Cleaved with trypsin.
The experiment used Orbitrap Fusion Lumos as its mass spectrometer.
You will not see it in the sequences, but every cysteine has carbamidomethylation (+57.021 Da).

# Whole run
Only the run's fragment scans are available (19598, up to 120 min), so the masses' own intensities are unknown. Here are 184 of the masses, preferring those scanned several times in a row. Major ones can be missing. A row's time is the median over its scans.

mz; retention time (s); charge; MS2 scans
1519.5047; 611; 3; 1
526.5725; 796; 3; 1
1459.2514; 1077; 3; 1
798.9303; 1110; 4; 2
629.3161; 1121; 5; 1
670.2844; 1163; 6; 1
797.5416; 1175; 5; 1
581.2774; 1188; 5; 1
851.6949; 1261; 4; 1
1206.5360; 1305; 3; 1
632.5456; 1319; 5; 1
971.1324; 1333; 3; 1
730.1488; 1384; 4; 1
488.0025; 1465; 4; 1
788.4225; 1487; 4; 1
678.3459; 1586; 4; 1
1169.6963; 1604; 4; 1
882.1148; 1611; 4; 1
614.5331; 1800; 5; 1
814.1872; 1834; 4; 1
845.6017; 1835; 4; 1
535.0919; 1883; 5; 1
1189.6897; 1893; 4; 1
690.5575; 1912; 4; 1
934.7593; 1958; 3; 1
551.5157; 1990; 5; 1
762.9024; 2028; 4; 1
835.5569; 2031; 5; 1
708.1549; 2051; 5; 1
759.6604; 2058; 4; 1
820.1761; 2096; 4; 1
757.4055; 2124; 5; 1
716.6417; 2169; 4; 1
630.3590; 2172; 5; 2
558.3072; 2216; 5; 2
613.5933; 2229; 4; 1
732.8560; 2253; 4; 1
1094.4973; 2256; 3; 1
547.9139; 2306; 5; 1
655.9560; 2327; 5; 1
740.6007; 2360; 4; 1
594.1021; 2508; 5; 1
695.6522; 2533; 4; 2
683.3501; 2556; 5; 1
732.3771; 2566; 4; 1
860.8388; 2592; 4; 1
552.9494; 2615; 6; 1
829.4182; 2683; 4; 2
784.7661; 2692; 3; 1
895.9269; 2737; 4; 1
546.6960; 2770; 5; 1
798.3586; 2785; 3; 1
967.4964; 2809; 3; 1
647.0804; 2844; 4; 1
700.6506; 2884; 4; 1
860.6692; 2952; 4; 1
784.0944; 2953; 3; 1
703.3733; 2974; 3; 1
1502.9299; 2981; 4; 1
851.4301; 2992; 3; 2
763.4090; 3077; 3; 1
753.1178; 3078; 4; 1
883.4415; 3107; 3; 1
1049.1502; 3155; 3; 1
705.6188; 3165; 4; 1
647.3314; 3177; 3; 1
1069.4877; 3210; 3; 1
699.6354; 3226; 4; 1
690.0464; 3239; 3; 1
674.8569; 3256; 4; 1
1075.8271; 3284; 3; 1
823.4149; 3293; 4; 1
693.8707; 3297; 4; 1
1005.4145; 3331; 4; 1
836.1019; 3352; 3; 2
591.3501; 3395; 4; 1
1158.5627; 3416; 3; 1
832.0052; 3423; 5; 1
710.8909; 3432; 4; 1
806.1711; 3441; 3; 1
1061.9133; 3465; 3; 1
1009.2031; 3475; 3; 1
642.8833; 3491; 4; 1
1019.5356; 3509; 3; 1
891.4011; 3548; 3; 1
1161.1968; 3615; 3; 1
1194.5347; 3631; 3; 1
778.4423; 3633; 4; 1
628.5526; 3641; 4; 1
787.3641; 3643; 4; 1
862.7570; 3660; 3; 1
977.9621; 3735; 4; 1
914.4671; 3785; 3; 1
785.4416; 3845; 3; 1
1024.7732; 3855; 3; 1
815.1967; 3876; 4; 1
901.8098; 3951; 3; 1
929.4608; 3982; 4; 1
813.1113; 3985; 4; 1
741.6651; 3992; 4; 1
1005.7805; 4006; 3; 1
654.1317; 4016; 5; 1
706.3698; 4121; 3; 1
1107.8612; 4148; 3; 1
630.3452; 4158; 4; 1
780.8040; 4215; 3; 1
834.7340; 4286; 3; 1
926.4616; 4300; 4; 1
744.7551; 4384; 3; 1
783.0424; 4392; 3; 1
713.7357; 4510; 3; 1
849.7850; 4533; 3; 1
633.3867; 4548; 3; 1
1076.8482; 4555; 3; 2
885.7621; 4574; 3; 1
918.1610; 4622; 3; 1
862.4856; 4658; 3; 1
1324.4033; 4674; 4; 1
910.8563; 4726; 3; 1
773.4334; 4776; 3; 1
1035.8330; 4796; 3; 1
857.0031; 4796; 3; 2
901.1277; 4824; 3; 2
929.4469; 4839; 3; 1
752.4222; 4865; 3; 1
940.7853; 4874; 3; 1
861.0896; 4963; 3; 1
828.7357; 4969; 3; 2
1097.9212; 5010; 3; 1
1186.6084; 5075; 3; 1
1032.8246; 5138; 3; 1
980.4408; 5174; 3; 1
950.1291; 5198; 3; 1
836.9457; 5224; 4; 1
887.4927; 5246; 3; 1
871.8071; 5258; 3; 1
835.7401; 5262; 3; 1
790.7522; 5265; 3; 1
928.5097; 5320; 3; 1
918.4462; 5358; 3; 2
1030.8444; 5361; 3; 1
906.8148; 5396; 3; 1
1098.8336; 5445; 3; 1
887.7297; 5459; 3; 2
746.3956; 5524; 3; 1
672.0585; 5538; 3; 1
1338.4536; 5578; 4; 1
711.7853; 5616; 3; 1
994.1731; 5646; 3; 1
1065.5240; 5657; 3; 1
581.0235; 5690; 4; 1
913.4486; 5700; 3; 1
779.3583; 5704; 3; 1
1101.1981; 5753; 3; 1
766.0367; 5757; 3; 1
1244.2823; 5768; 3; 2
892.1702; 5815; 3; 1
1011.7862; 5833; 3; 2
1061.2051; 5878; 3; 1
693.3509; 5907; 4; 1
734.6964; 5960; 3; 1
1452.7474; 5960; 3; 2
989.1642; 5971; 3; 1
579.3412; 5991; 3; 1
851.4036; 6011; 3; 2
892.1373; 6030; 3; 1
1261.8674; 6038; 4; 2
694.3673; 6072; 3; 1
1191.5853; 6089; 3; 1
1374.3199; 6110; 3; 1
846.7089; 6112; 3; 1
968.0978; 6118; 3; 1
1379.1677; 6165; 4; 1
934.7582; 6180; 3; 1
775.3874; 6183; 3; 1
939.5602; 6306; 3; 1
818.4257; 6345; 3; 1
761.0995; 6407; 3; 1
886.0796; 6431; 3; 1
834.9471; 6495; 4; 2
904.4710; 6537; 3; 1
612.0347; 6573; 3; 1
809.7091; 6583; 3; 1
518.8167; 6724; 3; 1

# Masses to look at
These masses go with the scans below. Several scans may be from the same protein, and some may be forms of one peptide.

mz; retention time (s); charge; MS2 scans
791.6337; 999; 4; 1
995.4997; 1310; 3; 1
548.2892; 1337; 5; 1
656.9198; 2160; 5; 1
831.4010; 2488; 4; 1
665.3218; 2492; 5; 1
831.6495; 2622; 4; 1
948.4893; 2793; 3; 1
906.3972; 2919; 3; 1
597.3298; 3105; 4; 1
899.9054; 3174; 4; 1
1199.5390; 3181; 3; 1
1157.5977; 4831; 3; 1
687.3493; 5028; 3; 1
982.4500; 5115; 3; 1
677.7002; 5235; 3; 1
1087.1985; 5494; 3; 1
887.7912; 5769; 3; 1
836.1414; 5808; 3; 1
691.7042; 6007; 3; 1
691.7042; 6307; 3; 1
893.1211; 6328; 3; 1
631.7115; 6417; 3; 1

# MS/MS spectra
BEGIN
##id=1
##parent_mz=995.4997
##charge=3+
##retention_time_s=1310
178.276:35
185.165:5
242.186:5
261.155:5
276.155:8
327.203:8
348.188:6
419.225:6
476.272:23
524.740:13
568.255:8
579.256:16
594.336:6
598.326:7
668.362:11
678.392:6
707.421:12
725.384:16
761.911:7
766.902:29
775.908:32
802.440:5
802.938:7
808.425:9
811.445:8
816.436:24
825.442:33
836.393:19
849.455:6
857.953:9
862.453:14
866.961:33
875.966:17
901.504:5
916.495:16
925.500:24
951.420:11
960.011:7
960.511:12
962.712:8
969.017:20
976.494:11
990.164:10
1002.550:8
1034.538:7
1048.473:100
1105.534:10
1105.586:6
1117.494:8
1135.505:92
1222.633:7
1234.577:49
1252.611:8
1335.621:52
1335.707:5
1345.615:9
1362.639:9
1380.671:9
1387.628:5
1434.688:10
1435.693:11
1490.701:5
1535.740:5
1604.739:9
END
Assignments: y11 1048.47; y12 1135.51; y14 1335.62; y13 1234.58; b16-H2O 2+ 866.96; b15 2+ 825.44; b14 2+ 775.91; b14-H2O 2+ 766.90; b15-H2O 2+ 816.44; b17 2+ 925.50; b18 2+ 969.02; y9 836.39; b16 2+ 875.97; b13 2+ 725.38; y6 579.26; b17-H2O 2+ 916.50; y11 2+ 524.74; b6 707.42; b18-NH3 2+ 960.51; y10 951.42; y15 13C 1435.69; b12 2+ 668.36; y15 1434.69; y12-H2O 1117.49; b9 1002.55; y12 2+ 568.26; b18-H2O 2+ 960.01; b11 1222.63; y4 348.19; y5 419.23; b5 594.34; b2 242.19; y16 1535.74; b8 901.50; b12 1335.71; y3 261.16
Sequence: LKTNHIGHTGYLNTVTVSPDGSLCASGGK, probability 99%

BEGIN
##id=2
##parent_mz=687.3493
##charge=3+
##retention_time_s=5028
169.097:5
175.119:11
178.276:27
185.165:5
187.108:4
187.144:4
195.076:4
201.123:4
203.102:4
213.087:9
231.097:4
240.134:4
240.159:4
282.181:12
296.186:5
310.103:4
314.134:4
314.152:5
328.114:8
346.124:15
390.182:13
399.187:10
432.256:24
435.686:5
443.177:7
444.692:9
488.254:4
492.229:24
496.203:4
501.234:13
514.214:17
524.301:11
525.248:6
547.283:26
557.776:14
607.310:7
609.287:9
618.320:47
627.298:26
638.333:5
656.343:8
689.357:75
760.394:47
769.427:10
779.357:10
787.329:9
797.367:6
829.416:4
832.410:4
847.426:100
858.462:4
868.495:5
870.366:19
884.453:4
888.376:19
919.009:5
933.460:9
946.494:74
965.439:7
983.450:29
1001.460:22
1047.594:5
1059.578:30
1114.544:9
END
Assignments: y9 847.43; y7 689.36; y10 946.49; y8 760.39; y6 618.32; y11 1059.58; b9-H2O 983.45; y5 547.28; b6 627.30; y4 432.26; b9 1001.46; b8-H2O 870.37; b8 888.38; b5 514.21; b3 346.12; internal PAL 282.18; y1 175.12; b10 1114.54; b6-H2O 609.29; b7 787.33; b2-H2O 213.09; internal PALCTL 656.34; b3-H2O 328.11; b4 443.18; internal PA 169.10; b5-H2O 496.20; y9-H2O 829.42; internal VS 187.11; internal LCTL 488.25; b2 231.10; a2 203.10
Sequence: (ac)-TSDPALCTLIVSAAADSAVR, probability 65%; something unlisted, probability 35%

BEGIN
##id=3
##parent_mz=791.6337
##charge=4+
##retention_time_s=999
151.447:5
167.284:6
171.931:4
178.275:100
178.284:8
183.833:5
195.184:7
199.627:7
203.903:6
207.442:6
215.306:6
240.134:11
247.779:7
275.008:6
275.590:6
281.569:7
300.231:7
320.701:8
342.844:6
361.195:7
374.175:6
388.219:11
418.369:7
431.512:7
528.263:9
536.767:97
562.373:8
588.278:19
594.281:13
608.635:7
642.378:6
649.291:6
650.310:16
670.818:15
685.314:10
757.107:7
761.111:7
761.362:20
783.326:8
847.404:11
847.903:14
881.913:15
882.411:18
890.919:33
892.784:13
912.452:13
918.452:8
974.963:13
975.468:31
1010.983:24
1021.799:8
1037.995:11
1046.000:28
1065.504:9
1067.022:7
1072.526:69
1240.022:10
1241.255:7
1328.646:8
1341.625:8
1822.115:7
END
Assignments: y11 2+ 536.77; y11 1072.53; b16 2+ 890.92; y10 975.47; b20 2+ 1046.00; b16-NH3 2+ 882.41; b18 3+ 650.31; b12 2+ 670.82; b16-H2O 2+ 881.91; b15 2+ 13C 847.90; b18 2+ 974.96; b16 3+ 594.28; y4 388.22; b15 2+ 847.40; internal PAA 240.13; y9 918.45
Sequence: (ac)-MEEGGRDKAPVQPQQSPAAAPGGTDEKPSGK as its M+1 isotope, probability 70%; MEEGGRDK(ac)APVQPQQSPAAAPGGTDEKPSGK as its M+1 isotope, probability 20%
The doubt is over which residue is modified.

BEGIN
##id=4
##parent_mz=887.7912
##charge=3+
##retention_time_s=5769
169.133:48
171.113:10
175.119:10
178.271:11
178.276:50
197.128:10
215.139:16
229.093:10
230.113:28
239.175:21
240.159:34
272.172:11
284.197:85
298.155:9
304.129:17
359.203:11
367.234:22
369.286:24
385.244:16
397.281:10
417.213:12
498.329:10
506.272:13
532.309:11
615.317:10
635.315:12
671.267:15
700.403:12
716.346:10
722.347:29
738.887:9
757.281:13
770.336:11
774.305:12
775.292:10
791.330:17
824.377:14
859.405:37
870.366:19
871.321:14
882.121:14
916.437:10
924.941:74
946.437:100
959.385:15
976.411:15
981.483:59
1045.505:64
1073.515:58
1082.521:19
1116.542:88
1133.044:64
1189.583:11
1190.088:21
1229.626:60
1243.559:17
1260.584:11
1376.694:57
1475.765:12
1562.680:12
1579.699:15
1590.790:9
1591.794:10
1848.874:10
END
Assignments: y8 946.44; y10 1116.54; b3 284.20; y16 2+ 924.94; y9 1045.51; y19 2+ 1133.04; y11 1229.63; y17 2+ 981.48; y18-H2O 2+ 1073.52; y12 1376.69; y7 859.41; y6 722.35; a4 369.29; y20 2+ 13C 1190.09; y18 2+ 1082.52; internal TW(ox) 304.13; internal LT 215.14; internal GLLT 385.24; prec-NH3 3+ 882.12; y4 506.27; b6 700.40; internal LTW(ox) 417.21; y13 1475.77; y5 635.32; y2 272.17; y3 359.20; y20 2+ 1189.58; y14 13C 1591.79; y16 1848.87; y11 2+ 615.32; b4 397.28; y1 175.12; b2 171.11; b5 498.33; internal LT-H2O 197.13; y14 1590.79
Sequence: LGLLTW(ox)IEEDVFLAVSHSEFSPR, probability 90%

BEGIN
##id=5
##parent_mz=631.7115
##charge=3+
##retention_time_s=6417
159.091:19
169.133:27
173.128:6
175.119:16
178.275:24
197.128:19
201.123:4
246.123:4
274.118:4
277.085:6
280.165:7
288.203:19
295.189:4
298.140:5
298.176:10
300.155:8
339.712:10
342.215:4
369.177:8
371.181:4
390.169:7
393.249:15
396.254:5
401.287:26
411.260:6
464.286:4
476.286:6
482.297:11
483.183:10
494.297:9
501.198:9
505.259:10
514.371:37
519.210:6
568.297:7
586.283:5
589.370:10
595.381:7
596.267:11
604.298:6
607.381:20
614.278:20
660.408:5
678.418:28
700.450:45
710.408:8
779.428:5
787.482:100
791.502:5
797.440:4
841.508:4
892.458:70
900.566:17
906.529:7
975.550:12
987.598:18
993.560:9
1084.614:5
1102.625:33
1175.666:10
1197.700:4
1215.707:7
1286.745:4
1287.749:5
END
Assignments: y6 787.48; y5 700.45; y4 514.37; y9 1102.63; b7 678.42; a2 169.13; y3 401.29; b6 607.38; y2 288.20; imm(W) 159.09; b2 197.13; y8 987.60; y7 900.57; y1 175.12; b4 393.25; b10-H2O 975.55; internal PVTIA 482.30; b6-H2O 589.37; internal PVT 298.18; b12-H2O 1175.67; b5 494.30; b10 993.56; internal ALD 300.16; internal PVTIAL 595.38; y10 1215.71; b9 906.53; internal PVT-H2O 280.17; internal PVTI 411.26; b5-H2O 476.29; internal VT-CO 173.13; b7-H2O 660.41; b8 791.50; y9-H2O 1084.61; y11 13C 1287.75; y11 1286.75; internal SW-CO 246.12; internal SW 274.12; y10-H2O 1197.70; y5-NH3 2+ 342.22; internal VT 201.12
Sequence: PVPVTIALDSLSWLLLR, probability 99%

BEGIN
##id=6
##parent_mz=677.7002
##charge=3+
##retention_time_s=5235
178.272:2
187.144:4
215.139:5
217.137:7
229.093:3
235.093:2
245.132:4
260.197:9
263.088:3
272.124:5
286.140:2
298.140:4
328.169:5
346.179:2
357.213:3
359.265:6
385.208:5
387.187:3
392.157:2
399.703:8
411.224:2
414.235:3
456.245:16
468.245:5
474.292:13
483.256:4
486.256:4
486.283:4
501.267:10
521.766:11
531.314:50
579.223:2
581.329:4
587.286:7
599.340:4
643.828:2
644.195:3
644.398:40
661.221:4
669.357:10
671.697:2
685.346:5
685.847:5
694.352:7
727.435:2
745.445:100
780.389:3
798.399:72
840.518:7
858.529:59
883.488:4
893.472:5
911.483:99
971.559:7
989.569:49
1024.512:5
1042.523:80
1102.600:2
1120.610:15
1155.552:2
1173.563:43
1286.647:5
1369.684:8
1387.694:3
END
Assignments: y7 745.45; b9 911.48; b10 1042.52; b8 798.40; y8 858.53; y5 531.31; y9 989.57; b11 1173.56; y6 644.40; b9 2+ 456.25; y10 1120.61; y4 474.29; b10 2+ 521.77; b7 669.36; b5 501.27; y2 260.20; b8 2+ 399.70; b13-H2O 1369.68; y8-H2O 840.52; internal LM-CO 217.14; y9-H2O 971.56; b11 2+ 587.29; b13 2+ 694.35; y3 359.27; internal IGDV 385.21; b13-H2O 2+ 13C 685.85; b9-H2O 893.47; b10-H2O 1024.51; internal LT 215.14; b13-H2O 2+ 685.35; b12 1286.65; internal GDV 272.12; internal MLT-H2O 328.17; b5-H2O 483.26; internal LT-CO 187.14; internal PAE 298.14; y9-H2O 2+ 486.28; internal LM 245.13; a9 883.49; b8-H2O 780.39; internal TIGD 387.19; b4 414.24; internal MM 263.09; b13 1387.69; internal PAEL 411.22; y10-H2O 1102.60; b11-H2O 1155.55; prec-H2O 3+ 671.70; internal MM-CO 235.09; internal MLT 346.18; b12 2+ 643.83; y7-H2O 727.44; internal GDL 286.14
Sequence: KGDLSPAELMMLTIGDVIK, probability 99%

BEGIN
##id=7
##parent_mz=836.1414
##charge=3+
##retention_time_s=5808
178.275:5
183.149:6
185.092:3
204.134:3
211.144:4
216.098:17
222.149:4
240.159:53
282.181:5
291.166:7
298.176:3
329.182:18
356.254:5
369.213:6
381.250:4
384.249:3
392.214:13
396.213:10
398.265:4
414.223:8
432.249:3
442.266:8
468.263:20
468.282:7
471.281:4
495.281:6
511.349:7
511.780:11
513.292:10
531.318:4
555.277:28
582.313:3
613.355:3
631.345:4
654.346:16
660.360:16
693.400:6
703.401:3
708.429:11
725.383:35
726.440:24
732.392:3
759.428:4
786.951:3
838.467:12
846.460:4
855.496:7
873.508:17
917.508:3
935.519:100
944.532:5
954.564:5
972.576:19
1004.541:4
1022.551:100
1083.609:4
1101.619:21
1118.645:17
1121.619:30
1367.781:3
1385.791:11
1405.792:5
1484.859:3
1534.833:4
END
Assignments: b9 935.52; b10 1022.55; b11 1121.62; b21-NH3 2+ 1101.62; y12 1385.79; y12 2+ 693.40; internal PAI 282.18; b10-H2O 1004.54; b9-H2O 917.51; y12-H2O 1367.78; y13 1484.86
Sequence: LQALNPAINSVALNKRLEGDTLR, probability 60%; something unlisted, probability 40%

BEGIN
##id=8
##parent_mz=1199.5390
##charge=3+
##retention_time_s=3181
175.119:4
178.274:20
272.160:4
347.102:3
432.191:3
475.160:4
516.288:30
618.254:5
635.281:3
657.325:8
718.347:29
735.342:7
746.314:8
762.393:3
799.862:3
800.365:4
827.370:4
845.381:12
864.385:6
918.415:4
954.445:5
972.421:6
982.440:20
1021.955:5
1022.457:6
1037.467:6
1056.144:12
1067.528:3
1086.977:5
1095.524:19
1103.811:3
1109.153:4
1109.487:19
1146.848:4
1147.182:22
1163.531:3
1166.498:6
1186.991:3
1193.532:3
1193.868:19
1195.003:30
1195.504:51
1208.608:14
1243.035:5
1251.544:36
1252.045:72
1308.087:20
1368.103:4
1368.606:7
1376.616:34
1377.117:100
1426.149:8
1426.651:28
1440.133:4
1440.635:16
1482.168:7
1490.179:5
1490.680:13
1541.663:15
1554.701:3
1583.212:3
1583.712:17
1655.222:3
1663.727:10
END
Assignments: y23 2+ 13C 1377.12; y21 2+ 13C 1252.05; y20 2+ 13C 1195.50; y21 2+ 1251.54; y23 2+ 1376.62; y4 516.29; y20 2+ 1195.00; y6 718.35; b9 982.44; y22 2+ 1308.09; b10 1095.52; prec-NH3 3+ 1193.87; b11 1208.61; y25 2+ 13C 1490.68; b8 845.38; y24 2+ 1426.15; b7 746.31; y12 2+ 735.34; y23-NH3 2+ 13C 1368.61; y17 2+ 13C 1022.46; y16 2+ 972.42; y9 1037.47; y10 1166.50; y14 2+ 864.39; b6 618.25; y25 2+ 1490.18; y21-NH3 2+ 1243.04; y17 2+ 1021.96; a9 954.45; y1 175.12; b3 272.16; b25 2+ 1440.13; y29 3+ 1146.85; y13 2+ 13C 800.37; b8-H2O 827.37; internal CGEQ 475.16; y23-NH3 2+ 1368.10; y28 3+ 1109.15; a10 1067.53; b14 1554.70; y27 2+ 1583.21; prec-H2O 3+ 1193.53; internal CGE 347.10; y13 2+ 799.86; b4 432.19
Sequence: SALCGEQVHILGCEVSEEEFREGFDSDINNR, probability 99%

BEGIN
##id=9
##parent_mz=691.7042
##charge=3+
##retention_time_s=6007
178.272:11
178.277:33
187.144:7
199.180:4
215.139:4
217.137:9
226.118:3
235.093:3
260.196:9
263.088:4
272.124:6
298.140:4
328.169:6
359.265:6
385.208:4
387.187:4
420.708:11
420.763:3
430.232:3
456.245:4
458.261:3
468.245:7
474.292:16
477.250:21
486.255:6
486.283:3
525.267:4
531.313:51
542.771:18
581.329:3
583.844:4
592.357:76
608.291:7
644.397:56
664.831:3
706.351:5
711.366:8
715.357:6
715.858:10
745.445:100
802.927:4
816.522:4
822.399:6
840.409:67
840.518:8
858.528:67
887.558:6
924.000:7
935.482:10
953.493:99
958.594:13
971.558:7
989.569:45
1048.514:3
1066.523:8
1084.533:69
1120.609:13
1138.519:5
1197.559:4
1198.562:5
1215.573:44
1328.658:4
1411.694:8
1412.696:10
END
Assignments: none made
Sequence: none found

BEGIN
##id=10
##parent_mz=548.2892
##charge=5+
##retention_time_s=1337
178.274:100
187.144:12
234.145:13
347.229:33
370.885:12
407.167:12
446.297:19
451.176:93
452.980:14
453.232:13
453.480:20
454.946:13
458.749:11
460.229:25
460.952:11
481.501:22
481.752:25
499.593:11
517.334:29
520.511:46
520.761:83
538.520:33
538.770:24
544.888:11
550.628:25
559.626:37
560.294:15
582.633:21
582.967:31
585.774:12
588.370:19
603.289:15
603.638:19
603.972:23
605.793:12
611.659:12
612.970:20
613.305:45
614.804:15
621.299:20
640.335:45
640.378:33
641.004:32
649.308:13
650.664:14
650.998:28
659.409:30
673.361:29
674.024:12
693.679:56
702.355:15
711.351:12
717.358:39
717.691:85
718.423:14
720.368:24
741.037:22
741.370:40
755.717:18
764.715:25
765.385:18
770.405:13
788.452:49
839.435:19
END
Assignments: b20 3+ 13C 717.69; b19 3+ 693.68; y8 788.45; y18 3+ 640.34; b17 3+ 13C 613.31; b21 3+ 13C 741.37; b20 3+ 717.36; b16 3+ 559.63; y3 347.23; y7 659.41; y5 517.33; y19 3+ 673.36; b18 3+ 13C 651.00; b22 3+ 764.72; b7 720.37; b21 3+ 741.04; b17 3+ 612.97; b6 621.30; y6 588.37; y4 446.30; y16-NH3 2+ 839.44; b6-H2O 603.29; b7-H2O 702.36; b18 3+ 650.66; b15 2+ 770.41; y2 234.15; b4 407.17; prec-NH3 5+ 544.89
Sequence: (pyro)-QGTHITVVSHSRPVGHCLEAAAVLSK, probability 99%

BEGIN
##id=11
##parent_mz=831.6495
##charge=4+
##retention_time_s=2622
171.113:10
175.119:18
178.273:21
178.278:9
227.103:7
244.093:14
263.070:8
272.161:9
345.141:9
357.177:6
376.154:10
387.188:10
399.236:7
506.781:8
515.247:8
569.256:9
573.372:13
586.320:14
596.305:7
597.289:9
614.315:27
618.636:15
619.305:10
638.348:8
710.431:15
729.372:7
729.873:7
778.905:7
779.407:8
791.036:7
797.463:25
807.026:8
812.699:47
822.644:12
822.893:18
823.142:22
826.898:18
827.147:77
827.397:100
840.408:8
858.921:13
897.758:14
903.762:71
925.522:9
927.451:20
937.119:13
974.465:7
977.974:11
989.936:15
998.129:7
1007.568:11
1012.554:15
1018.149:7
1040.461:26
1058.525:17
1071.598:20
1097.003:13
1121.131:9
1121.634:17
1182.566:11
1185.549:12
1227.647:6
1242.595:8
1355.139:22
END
Assignments: prec-NH3 4+ 13C 827.40; prec-NH3 4+ 827.15; y23 3+ 903.76; b5 614.32; y7 797.46; y23 2+ 1355.14; y16 2+ 927.45; y1 175.12; prec-H2O 4+ 826.90; y6 710.43; y16 3+ 618.64; y9 1012.55; a5 586.32; internal DQ 244.09; y5 573.37; y15 2+ 858.92; y20 2+ 1185.55; b10 1182.57; y17 2+ 977.97; b1 171.11; b3 387.19; y8 925.52; internal TDQ 345.14; internal PEIND 569.26; b5-NH3 597.29; b2 272.16; y14 2+ 13C 779.41; b7 840.41; b4 515.25; y9 2+ 506.78; internal PE 227.10; y13 2+ 13C 729.87; y14 2+ 778.91; y7 2+ 399.24; b5-H2O 596.31; y13 2+ 729.37; y11 1227.65; internal EIN 357.18
Sequence: (ac)-KTDQVPEINDWTHCVETSQSQSHTLAIR as its M+1 isotope, probability 50%; K(ac)TDQVPEINDWTHCVETSQSQSHTLAIR as its M+1 isotope, probability 50%
The doubt is over which residue is modified.

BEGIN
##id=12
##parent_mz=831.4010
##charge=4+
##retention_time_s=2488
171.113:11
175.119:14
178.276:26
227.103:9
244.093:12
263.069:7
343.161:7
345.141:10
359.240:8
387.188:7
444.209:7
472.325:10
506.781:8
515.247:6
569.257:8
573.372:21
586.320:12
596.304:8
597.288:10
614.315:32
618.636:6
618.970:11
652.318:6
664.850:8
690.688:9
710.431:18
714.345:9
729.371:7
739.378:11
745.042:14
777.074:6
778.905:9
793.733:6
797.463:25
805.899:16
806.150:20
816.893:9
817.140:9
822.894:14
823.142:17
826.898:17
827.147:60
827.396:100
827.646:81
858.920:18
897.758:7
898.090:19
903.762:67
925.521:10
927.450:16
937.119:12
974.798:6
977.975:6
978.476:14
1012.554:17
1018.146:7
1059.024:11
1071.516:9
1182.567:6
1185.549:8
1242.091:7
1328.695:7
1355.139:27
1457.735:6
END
Assignments: prec-NH3 4+ 13C 827.40; prec-NH3 4+ 13C2 827.65; y23 3+ 903.76; prec-NH3 4+ 827.15; b5 614.32; y23 2+ 1355.14; y7 797.46; y5 573.37; y6 710.43; y15 2+ 858.92; prec-H2O 4+ 826.90; y9 1012.55; y16 2+ 927.45; y17 2+ 13C 978.48; y1 175.12; a5 586.32; internal DQ 244.09; y16 3+ 13C 618.97; b1 171.11; y4 472.33; internal TDQ 345.14; y8 925.52; b5-NH3 597.29; y18 3+ 714.35; internal PE 227.10; y14 2+ 778.91; internal PEIND 569.26; y12 2+ 664.85; y20 2+ 1185.55; y3 359.24; y9 2+ 506.78; b5-H2O 596.30; y13 2+ 729.37; internal TDQV 444.21; y12 1328.70; b3 387.19; internal DQV 343.16; y21 2+ 1242.09; y17 2+ 977.98; y13 1457.74; b10 1182.57; y16 3+ 618.64; b4 515.25; y17 3+ 652.32
Sequence: (ac)-KTDQVPEINDWTHCVETSQSQSHTLAIR, probability 45%; K(ac)TDQVPEINDWTHCVETSQSQSHTLAIR, probability 40%
The doubt is over which residue is modified.

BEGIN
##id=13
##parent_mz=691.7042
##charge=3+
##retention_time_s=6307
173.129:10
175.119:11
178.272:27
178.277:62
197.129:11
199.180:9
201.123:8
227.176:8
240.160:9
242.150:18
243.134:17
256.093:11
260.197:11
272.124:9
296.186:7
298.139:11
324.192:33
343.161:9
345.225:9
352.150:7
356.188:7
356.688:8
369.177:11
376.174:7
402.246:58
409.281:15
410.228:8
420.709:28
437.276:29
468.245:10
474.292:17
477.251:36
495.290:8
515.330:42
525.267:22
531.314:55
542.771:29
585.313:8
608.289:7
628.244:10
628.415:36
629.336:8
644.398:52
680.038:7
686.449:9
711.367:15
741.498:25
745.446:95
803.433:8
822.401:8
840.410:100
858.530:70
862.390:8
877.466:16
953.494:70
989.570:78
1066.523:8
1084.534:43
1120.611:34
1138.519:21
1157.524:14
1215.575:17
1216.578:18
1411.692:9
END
Assignments: b8 840.41; y7 745.45; y9 989.57; y8 858.53; b9 953.49; y5 531.31; y6 644.40; b10 1084.53; b9 2+ 477.25; y10 1120.61; b10 2+ 542.77; b8 2+ 420.71; b5-H2O 525.27; b11 13C 1216.58; y4 474.29; b11 1215.58; internal EL 243.13; b7 711.37; internal PAE 298.14; y2 260.20; b9-H2O 2+ 468.25; internal LS-CO 173.13; b3 343.16; b13-H2O 1411.69; internal GDV 272.12; internal LS 201.12; b10-H2O 1066.52; b8-H2O 822.40; y9 2+ 495.29; b11 2+ 608.29; b7 2+ 356.19; internal LMM 376.17
Sequence: (ac)-KGDLSPAELMMLTIGDVIK, probability 45%; something unlisted, probability 55%

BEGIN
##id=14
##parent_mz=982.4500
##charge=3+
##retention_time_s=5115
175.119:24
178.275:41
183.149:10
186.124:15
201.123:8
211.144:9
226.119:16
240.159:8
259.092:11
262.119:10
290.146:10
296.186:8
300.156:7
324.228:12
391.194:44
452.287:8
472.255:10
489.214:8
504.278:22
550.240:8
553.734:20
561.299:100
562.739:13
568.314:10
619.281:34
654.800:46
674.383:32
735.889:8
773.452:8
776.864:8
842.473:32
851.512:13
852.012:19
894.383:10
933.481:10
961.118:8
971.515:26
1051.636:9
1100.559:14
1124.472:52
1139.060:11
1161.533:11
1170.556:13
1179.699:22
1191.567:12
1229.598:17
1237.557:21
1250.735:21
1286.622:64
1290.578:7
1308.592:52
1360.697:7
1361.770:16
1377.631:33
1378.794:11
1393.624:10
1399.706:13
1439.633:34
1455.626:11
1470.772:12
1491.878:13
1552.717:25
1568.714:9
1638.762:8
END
Assignments: y5 561.30; b11 1308.59; b9 1124.47; y3 391.19; y12 1377.63; y6 674.38; y1 175.12; y4 504.28; b10 1237.56; y10 1191.57; b12 1455.63; b7 894.38; y2 290.15; y8 933.48; b13 1568.71; y7 773.45; prec-CH4SO 3+ 961.12; b11-H2O 1290.58; internal IGE 300.16
Sequence: FPYPCTQTELAM(ox)IGEEECVLGLTDR, probability 98%

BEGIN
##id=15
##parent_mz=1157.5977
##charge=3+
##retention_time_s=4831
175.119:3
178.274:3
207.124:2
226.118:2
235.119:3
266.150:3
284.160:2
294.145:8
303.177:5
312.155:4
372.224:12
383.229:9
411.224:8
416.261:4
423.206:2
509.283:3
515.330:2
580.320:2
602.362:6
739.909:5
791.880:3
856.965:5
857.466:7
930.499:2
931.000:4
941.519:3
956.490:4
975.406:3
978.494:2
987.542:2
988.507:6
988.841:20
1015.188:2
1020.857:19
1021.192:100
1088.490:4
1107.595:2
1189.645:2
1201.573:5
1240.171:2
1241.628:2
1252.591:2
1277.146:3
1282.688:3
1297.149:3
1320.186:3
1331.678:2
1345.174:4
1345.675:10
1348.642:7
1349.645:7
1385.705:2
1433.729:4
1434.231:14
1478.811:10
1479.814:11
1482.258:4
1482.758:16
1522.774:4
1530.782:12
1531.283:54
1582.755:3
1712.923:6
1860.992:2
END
Assignments: y24 2+ 13C 1434.23; y3 372.22; y26 2+ 1530.78; y13 13C 1479.81; y13 1478.81; a4 383.23; b4 411.22; b3-H2O 294.15; y15 2+ 13C 857.47; y15 1712.92; y15 2+ 856.97; y13 2+ 739.91; y24 2+ 1433.73; y25 2+ 1482.26; y16 2+ 13C 931.00; b3 312.16; y8 941.52; y4 509.28; y11 1282.69; y5 580.32; y16 2+ 930.50; internal PPPM 423.21; a3 284.16
Sequence: (pyro)-QTVVPPPMCTYQLLFPHPVNQVTFLAHPQK, probability 90%

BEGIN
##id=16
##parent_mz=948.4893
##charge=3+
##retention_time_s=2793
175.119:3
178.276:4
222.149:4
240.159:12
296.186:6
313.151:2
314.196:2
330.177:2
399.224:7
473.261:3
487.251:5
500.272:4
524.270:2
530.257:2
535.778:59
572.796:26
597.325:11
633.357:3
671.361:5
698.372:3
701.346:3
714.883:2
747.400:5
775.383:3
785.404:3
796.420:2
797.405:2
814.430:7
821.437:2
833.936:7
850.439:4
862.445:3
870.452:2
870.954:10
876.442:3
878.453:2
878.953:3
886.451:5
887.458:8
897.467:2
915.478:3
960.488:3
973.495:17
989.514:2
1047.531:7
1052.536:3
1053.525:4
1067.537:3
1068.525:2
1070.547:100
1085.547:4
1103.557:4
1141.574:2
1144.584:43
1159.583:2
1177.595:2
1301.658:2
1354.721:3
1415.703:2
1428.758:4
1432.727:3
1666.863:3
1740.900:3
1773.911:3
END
Assignments: none made
Sequence: no reliable match

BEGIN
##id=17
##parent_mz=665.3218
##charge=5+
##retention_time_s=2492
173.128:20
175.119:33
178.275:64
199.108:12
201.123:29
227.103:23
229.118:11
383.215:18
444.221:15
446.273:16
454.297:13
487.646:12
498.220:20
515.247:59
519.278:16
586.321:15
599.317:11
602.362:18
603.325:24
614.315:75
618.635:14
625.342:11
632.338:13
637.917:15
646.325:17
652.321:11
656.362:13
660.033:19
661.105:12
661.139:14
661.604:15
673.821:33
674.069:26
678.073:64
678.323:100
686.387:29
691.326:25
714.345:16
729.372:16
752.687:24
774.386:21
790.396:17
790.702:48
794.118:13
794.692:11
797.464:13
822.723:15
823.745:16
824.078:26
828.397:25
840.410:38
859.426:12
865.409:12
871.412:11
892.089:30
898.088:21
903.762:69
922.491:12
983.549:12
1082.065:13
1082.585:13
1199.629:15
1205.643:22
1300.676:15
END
Assignments: b5 614.32; y23 3+ 903.76; b4 515.25; y20 3+ 790.70; b7 840.41; y1 175.12; y21 3+ 828.40; y19 3+ 752.69; b4-NH3 498.22; y13 2+ 729.37; y18 3+ 714.35; a5 586.32; y16 3+ 618.64; y7 797.46; y22 3+ 871.41; y17 3+ 652.32
Sequence: K(ac)TDQVPEINDWTHCVETSQSQSHTLAIR, probability 35%; something unlisted, probability 65%

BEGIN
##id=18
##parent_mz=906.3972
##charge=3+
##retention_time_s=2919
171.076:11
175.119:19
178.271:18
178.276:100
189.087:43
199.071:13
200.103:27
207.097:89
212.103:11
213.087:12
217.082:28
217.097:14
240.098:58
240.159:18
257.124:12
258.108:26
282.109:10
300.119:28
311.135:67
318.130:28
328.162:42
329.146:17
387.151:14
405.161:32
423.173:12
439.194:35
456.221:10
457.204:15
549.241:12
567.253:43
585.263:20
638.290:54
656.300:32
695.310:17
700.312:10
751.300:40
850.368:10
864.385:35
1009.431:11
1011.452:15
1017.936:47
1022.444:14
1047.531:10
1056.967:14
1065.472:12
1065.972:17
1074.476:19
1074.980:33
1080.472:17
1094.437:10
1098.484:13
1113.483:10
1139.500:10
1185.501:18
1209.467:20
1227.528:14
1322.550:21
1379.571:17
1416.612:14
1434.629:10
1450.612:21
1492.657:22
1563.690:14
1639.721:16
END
Assignments: y2 207.10; b3-H2O 311.14; b2-H2O 240.10; b6-H2O 638.29; b19 2+ 1017.94; y2-H2O 189.09; b5-H2O 567.25; internal QAQ 328.16; b4-H2O 439.19; b20 2+ 13C 1074.98; y4-H2O 405.16; b6 656.30; internal ES 217.08; y3-H2O 318.13; internal QA 200.10; b2 258.11; b5 585.26; b20 2+ 1074.48; b11 1185.50; b20-NH3 2+ 1065.97; b3 329.15; b7-H2O 695.31; b4 457.20; y19-H2O 2+ 1022.44; internal ES-H2O 199.07; b20-H2O 2+ 1065.47; internal PHGQE 549.24; y4 423.17; internal QQ 257.12; b19-NH3 2+ 1009.43; internal QAQQ 456.22; b21-NH3 2+ 1139.50
Sequence: EQAQQAGLDDEVPHGQESDLFSETS, probability 90%

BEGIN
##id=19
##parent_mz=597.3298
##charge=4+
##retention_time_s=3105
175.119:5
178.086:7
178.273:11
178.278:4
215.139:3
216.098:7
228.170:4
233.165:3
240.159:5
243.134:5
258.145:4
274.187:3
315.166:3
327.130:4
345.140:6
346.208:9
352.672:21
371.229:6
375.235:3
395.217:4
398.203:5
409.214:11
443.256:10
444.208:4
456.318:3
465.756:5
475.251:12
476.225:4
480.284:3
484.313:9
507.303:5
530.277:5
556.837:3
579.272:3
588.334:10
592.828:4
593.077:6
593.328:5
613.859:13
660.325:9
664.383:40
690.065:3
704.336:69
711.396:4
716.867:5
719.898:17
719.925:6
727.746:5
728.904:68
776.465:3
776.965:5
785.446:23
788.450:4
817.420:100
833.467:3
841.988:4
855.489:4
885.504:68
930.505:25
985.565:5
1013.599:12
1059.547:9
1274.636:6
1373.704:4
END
Assignments: b6 817.42; b5 704.34; y13 2+ 728.90; y8 885.50; y12 2+ 664.38; b7 930.51; y14 2+ 785.45; b5 2+ 352.67; y13-H2O 2+ 719.90; y11 2+ 613.86; y4 475.25; y9 1013.60; b6 2+ 409.21; y5 588.33; y8 2+ 443.26; b8 1059.55; y3 346.21; internal TN 216.10; a1 178.09; b10 1274.64; internal ETN 345.14; prec-NH3 4+ 593.08; b7 2+ 465.76; b8 2+ 530.28; y9 2+ 507.30; prec-NH3 4+ 13C 593.33; internal IE 243.13; y19 3+ 727.75; internal ETN-H2O 327.13; y2-NH3 258.15; y7 788.45; b3 476.23; prec-H2O 4+ 592.83; internal VK 228.17; y15 2+ 841.99; b11 1373.70; internal ETNV 444.21; y10 2+ 556.84; internal IE-CO 215.14; internal TNV 315.17; y15-NH3 2+ 833.47
Sequence: (ac)-YNRLDIIETNVKPSILEAQK, probability 60%; something unlisted, probability 40%

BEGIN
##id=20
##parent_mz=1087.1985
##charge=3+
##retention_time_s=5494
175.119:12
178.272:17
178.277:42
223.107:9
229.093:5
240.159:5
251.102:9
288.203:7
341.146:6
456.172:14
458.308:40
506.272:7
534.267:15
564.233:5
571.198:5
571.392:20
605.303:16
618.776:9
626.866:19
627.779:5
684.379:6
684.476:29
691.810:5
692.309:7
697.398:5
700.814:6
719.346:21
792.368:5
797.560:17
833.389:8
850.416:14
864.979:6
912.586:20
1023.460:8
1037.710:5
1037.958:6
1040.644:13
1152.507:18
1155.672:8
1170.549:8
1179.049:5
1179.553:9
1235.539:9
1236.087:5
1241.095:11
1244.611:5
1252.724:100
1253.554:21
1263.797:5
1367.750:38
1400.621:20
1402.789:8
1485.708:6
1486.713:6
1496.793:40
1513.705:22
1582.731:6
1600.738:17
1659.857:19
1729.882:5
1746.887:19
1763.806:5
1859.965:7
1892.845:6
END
Assignments: y11 1252.72; y13 1496.79; y4 458.31; y12 1367.75; y6 684.48; b13 1513.71; b6 719.35; b11 1253.55; b12 1400.62; y5 571.39; y8 912.59; y15 1746.89; y11 2+ 626.87; y14 1659.86; b10 1152.51; y7 797.56; b14 1600.74; b5 605.30; b4 534.27; internal DPDQ 456.17; y9 1040.64; y1 175.12; internal SY 251.10; internal SY-CO 223.11; b11-H2O 1235.54; b8 833.39; y10 1155.67; b9 1023.46; y16 1859.97; a4 506.27; b12-H2O 2+ 13C 692.31; y2 288.20; internal PDQ 341.15; y12 2+ 684.38; b14-H2O 1582.73; b26 2+ 1486.71; b16 1892.85; b12 2+ 700.81; a13 1485.71; b15 1763.81; internal NGG 229.09; b12-H2O 2+ 691.81
Sequence: RDYVANGGW(kyn)ETFLSYEDPDQDILIGLLR, probability 90%

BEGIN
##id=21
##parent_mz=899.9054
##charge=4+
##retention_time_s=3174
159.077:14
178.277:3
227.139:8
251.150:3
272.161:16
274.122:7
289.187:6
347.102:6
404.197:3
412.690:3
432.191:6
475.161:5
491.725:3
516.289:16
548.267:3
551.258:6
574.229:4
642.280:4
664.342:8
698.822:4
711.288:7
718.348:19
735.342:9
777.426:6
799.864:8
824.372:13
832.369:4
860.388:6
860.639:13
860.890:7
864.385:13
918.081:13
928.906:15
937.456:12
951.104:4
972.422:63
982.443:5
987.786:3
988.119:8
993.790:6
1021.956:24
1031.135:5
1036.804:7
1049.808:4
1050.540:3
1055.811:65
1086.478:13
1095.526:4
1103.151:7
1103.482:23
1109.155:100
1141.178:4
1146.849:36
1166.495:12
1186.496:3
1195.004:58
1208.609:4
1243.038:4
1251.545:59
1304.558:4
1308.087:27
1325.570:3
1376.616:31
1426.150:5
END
The same neutral mass as scan 8, at another charge and at about the same time. The peaks in common include that scan's y17 2+, y20 2+, y21 2+, y22 2+, y23 2+, y24 2+, y28 3+ and y29 3+.
Assignments: y28 3+ 1109.16; y27 3+ 1055.81; y16 2+ 972.42; y21 2+ 1251.55; y20 2+ 1195.00; y29 3+ 1146.85; y23 2+ 1376.62; y22 2+ 1308.09; y17 2+ 1021.96; b29 3+ 1103.48; y6 718.35; y4 516.29; b3 272.16; y15 2+ 928.91; b2 159.08; y14 2+ 864.39; y23 3+ 918.08; y29 4+ 13C 860.64; y18 2+ 1086.48; y12 2+ 735.34; y13 2+ 799.86; y29 4+ 13C2 860.89; internal LC 274.12; y26 3+ 1036.80; b4 432.19; y29 4+ 860.39; internal CGE 347.10; y25 3+ 993.79; y24 2+ 1426.15; b9 982.44; internal CGEQ 475.16; b11 1208.61; b10 1095.53; y24 3+ 951.10; y21-NH3 2+ 1243.04; y20-NH3 2+ 1186.50; b9 2+ 491.73; internal HI 251.15; a4 404.20; b10 2+ 548.27
Sequence: SALCGEQVHILGCEVSEEEFREGFDSDINNR, probability 99%

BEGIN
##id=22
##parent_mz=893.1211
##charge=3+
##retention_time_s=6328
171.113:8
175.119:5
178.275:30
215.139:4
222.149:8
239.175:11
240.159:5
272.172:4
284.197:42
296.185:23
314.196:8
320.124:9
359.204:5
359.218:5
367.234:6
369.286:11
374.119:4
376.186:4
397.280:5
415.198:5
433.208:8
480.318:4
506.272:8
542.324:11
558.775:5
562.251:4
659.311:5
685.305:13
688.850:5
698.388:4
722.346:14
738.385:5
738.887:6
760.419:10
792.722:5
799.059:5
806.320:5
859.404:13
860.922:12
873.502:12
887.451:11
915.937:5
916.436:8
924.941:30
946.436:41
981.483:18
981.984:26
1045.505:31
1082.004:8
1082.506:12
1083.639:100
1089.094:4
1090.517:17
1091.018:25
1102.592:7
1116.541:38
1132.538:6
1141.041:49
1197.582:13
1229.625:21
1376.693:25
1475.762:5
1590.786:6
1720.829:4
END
Relative to scan 4, this peptide measures about 15.99 Da heavier. Recurring here: that scan's y9, y10, y11, y12, y13, y14, y16 2+ and y17 2+. Moved by the same mass, divided by the ion's charge: that scan's y18 2+ to 1090.52, y19 2+ to 1141.04, y20 2+ to 1197.58.
Assignments: y19 2+ 1141.04; b3 284.20; y8 946.44; y10 1116.54; y9 1045.51; y16 2+ 924.94; y17 2+ 13C 981.98; y12 1376.69; y18 2+ 13C 1091.02; y11 1229.63; y17 2+ 981.48; y18 2+ 1090.52; y6 722.35; y7 859.40; y20 2+ 1197.58; y18-NH3 2+ 13C 1082.51; a4 369.29; prec-NH3 3+ 887.45; internal TW(diox) 320.12; internal LTW(diox) 433.21; y16-NH3 2+ 916.44; y4 506.27; b2 171.11; y18-NH3 2+ 1082.00; y14 1590.79; y13 2+ 13C 738.89; y19-NH3 2+ 1132.54; y12 2+ 688.85; y13 2+ 738.39; y1 175.12; y16-H2O 2+ 915.94; b4 397.28; internal LTW(diox)-H2O 415.20; y10 2+ 558.78; y3 359.20; y13 1475.76; y2 272.17; b5-H2O 480.32; internal LT 215.14; internal EED 374.12; b6-H2O 698.39; internal TW(diox)IE 562.25
Sequence: LGLLTW(diox)IEEDVFLAVSHSEFSPR, probability 90%

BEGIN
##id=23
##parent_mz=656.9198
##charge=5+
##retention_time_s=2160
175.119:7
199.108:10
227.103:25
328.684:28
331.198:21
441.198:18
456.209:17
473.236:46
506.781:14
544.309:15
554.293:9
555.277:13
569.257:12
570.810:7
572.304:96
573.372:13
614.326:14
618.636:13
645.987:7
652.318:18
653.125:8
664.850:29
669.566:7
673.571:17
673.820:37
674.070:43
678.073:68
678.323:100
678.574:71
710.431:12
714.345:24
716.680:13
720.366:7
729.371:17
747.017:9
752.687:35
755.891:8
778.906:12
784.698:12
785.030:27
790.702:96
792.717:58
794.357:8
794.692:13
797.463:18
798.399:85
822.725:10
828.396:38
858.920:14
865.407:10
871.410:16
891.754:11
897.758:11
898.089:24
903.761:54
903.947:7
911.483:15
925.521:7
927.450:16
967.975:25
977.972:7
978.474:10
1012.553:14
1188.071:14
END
Assignments: y20 3+ 790.70; b5 572.30; b7 798.40; y23 3+ 903.76; b4 473.24; y21 3+ 828.40; y19 3+ 752.69; y12 2+ 664.85; internal PE 227.10; b12 2+ 714.35; y17 3+ 652.32; y7 797.46; b4-NH3 456.21; y13 2+ 729.37; y16 2+ 927.45; y22 3+ 871.41; a5 544.31; b8 911.48; y15 2+ 858.92; y9 2+ 506.78; y11 2+ 614.33; y9 1012.55; y16 3+ 618.64; y5 573.37; b5-NH3 555.28; y14 2+ 778.91; y6 710.43; internal PEIND 569.26; y17 2+ 13C 978.47; internal PE-CO 199.11; b5-H2O 554.29; y17 2+ 977.97; y8 925.52; y13-H2O 2+ 720.37; y10 2+ 570.81; y1 175.12
Sequence: KTDQVPEINDWTHCVETSQSQSHTLAIR, probability 99%

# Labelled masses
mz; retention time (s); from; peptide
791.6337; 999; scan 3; (ac)-MEEGGRDKAPVQPQQSPAAAPGGTDEKPSGK as its M+1 isotope (site uncertain)
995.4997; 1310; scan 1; LKTNHIGHTGYLNTVTVSPDGSLCASGGK
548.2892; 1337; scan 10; (pyro)-QGTHITVVSHSRPVGHCLEAAAVLSK
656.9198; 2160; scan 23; KTDQVPEINDWTHCVETSQSQSHTLAIR
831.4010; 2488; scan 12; (ac)-KTDQVPEINDWTHCVETSQSQSHTLAIR (site uncertain)
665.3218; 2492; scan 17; K(ac)TDQVPEINDWTHCVETSQSQSHTLAIR (only a guess)
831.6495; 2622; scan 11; (ac)-KTDQVPEINDWTHCVETSQSQSHTLAIR as its M+1 isotope (site uncertain)
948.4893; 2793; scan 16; unknown
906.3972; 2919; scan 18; EQAQQAGLDDEVPHGQESDLFSETS
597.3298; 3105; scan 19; (ac)-YNRLDIIETNVKPSILEAQK (uncertain)
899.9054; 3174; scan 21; SALCGEQVHILGCEVSEEEFREGFDSDINNR
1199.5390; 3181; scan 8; SALCGEQVHILGCEVSEEEFREGFDSDINNR
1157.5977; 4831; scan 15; (pyro)-QTVVPPPMCTYQLLFPHPVNQVTFLAHPQK
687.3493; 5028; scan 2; (ac)-TSDPALCTLIVSAAADSAVR (uncertain)
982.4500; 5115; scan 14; FPYPCTQTELAM(ox)IGEEECVLGLTDR
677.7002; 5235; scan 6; KGDLSPAELMMLTIGDVIK
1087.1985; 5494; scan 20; RDYVANGGW(kyn)ETFLSYEDPDQDILIGLLR
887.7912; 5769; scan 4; LGLLTW(ox)IEEDVFLAVSHSEFSPR
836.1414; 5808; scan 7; LQALNPAINSVALNKRLEGDTLR (uncertain)
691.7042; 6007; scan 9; unknown
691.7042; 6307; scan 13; (ac)-KGDLSPAELMMLTIGDVIK (only a guess)
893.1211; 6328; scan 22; LGLLTW(diox)IEEDVFLAVSHSEFSPR
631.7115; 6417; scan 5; PVPVTIALDSLSWLLLR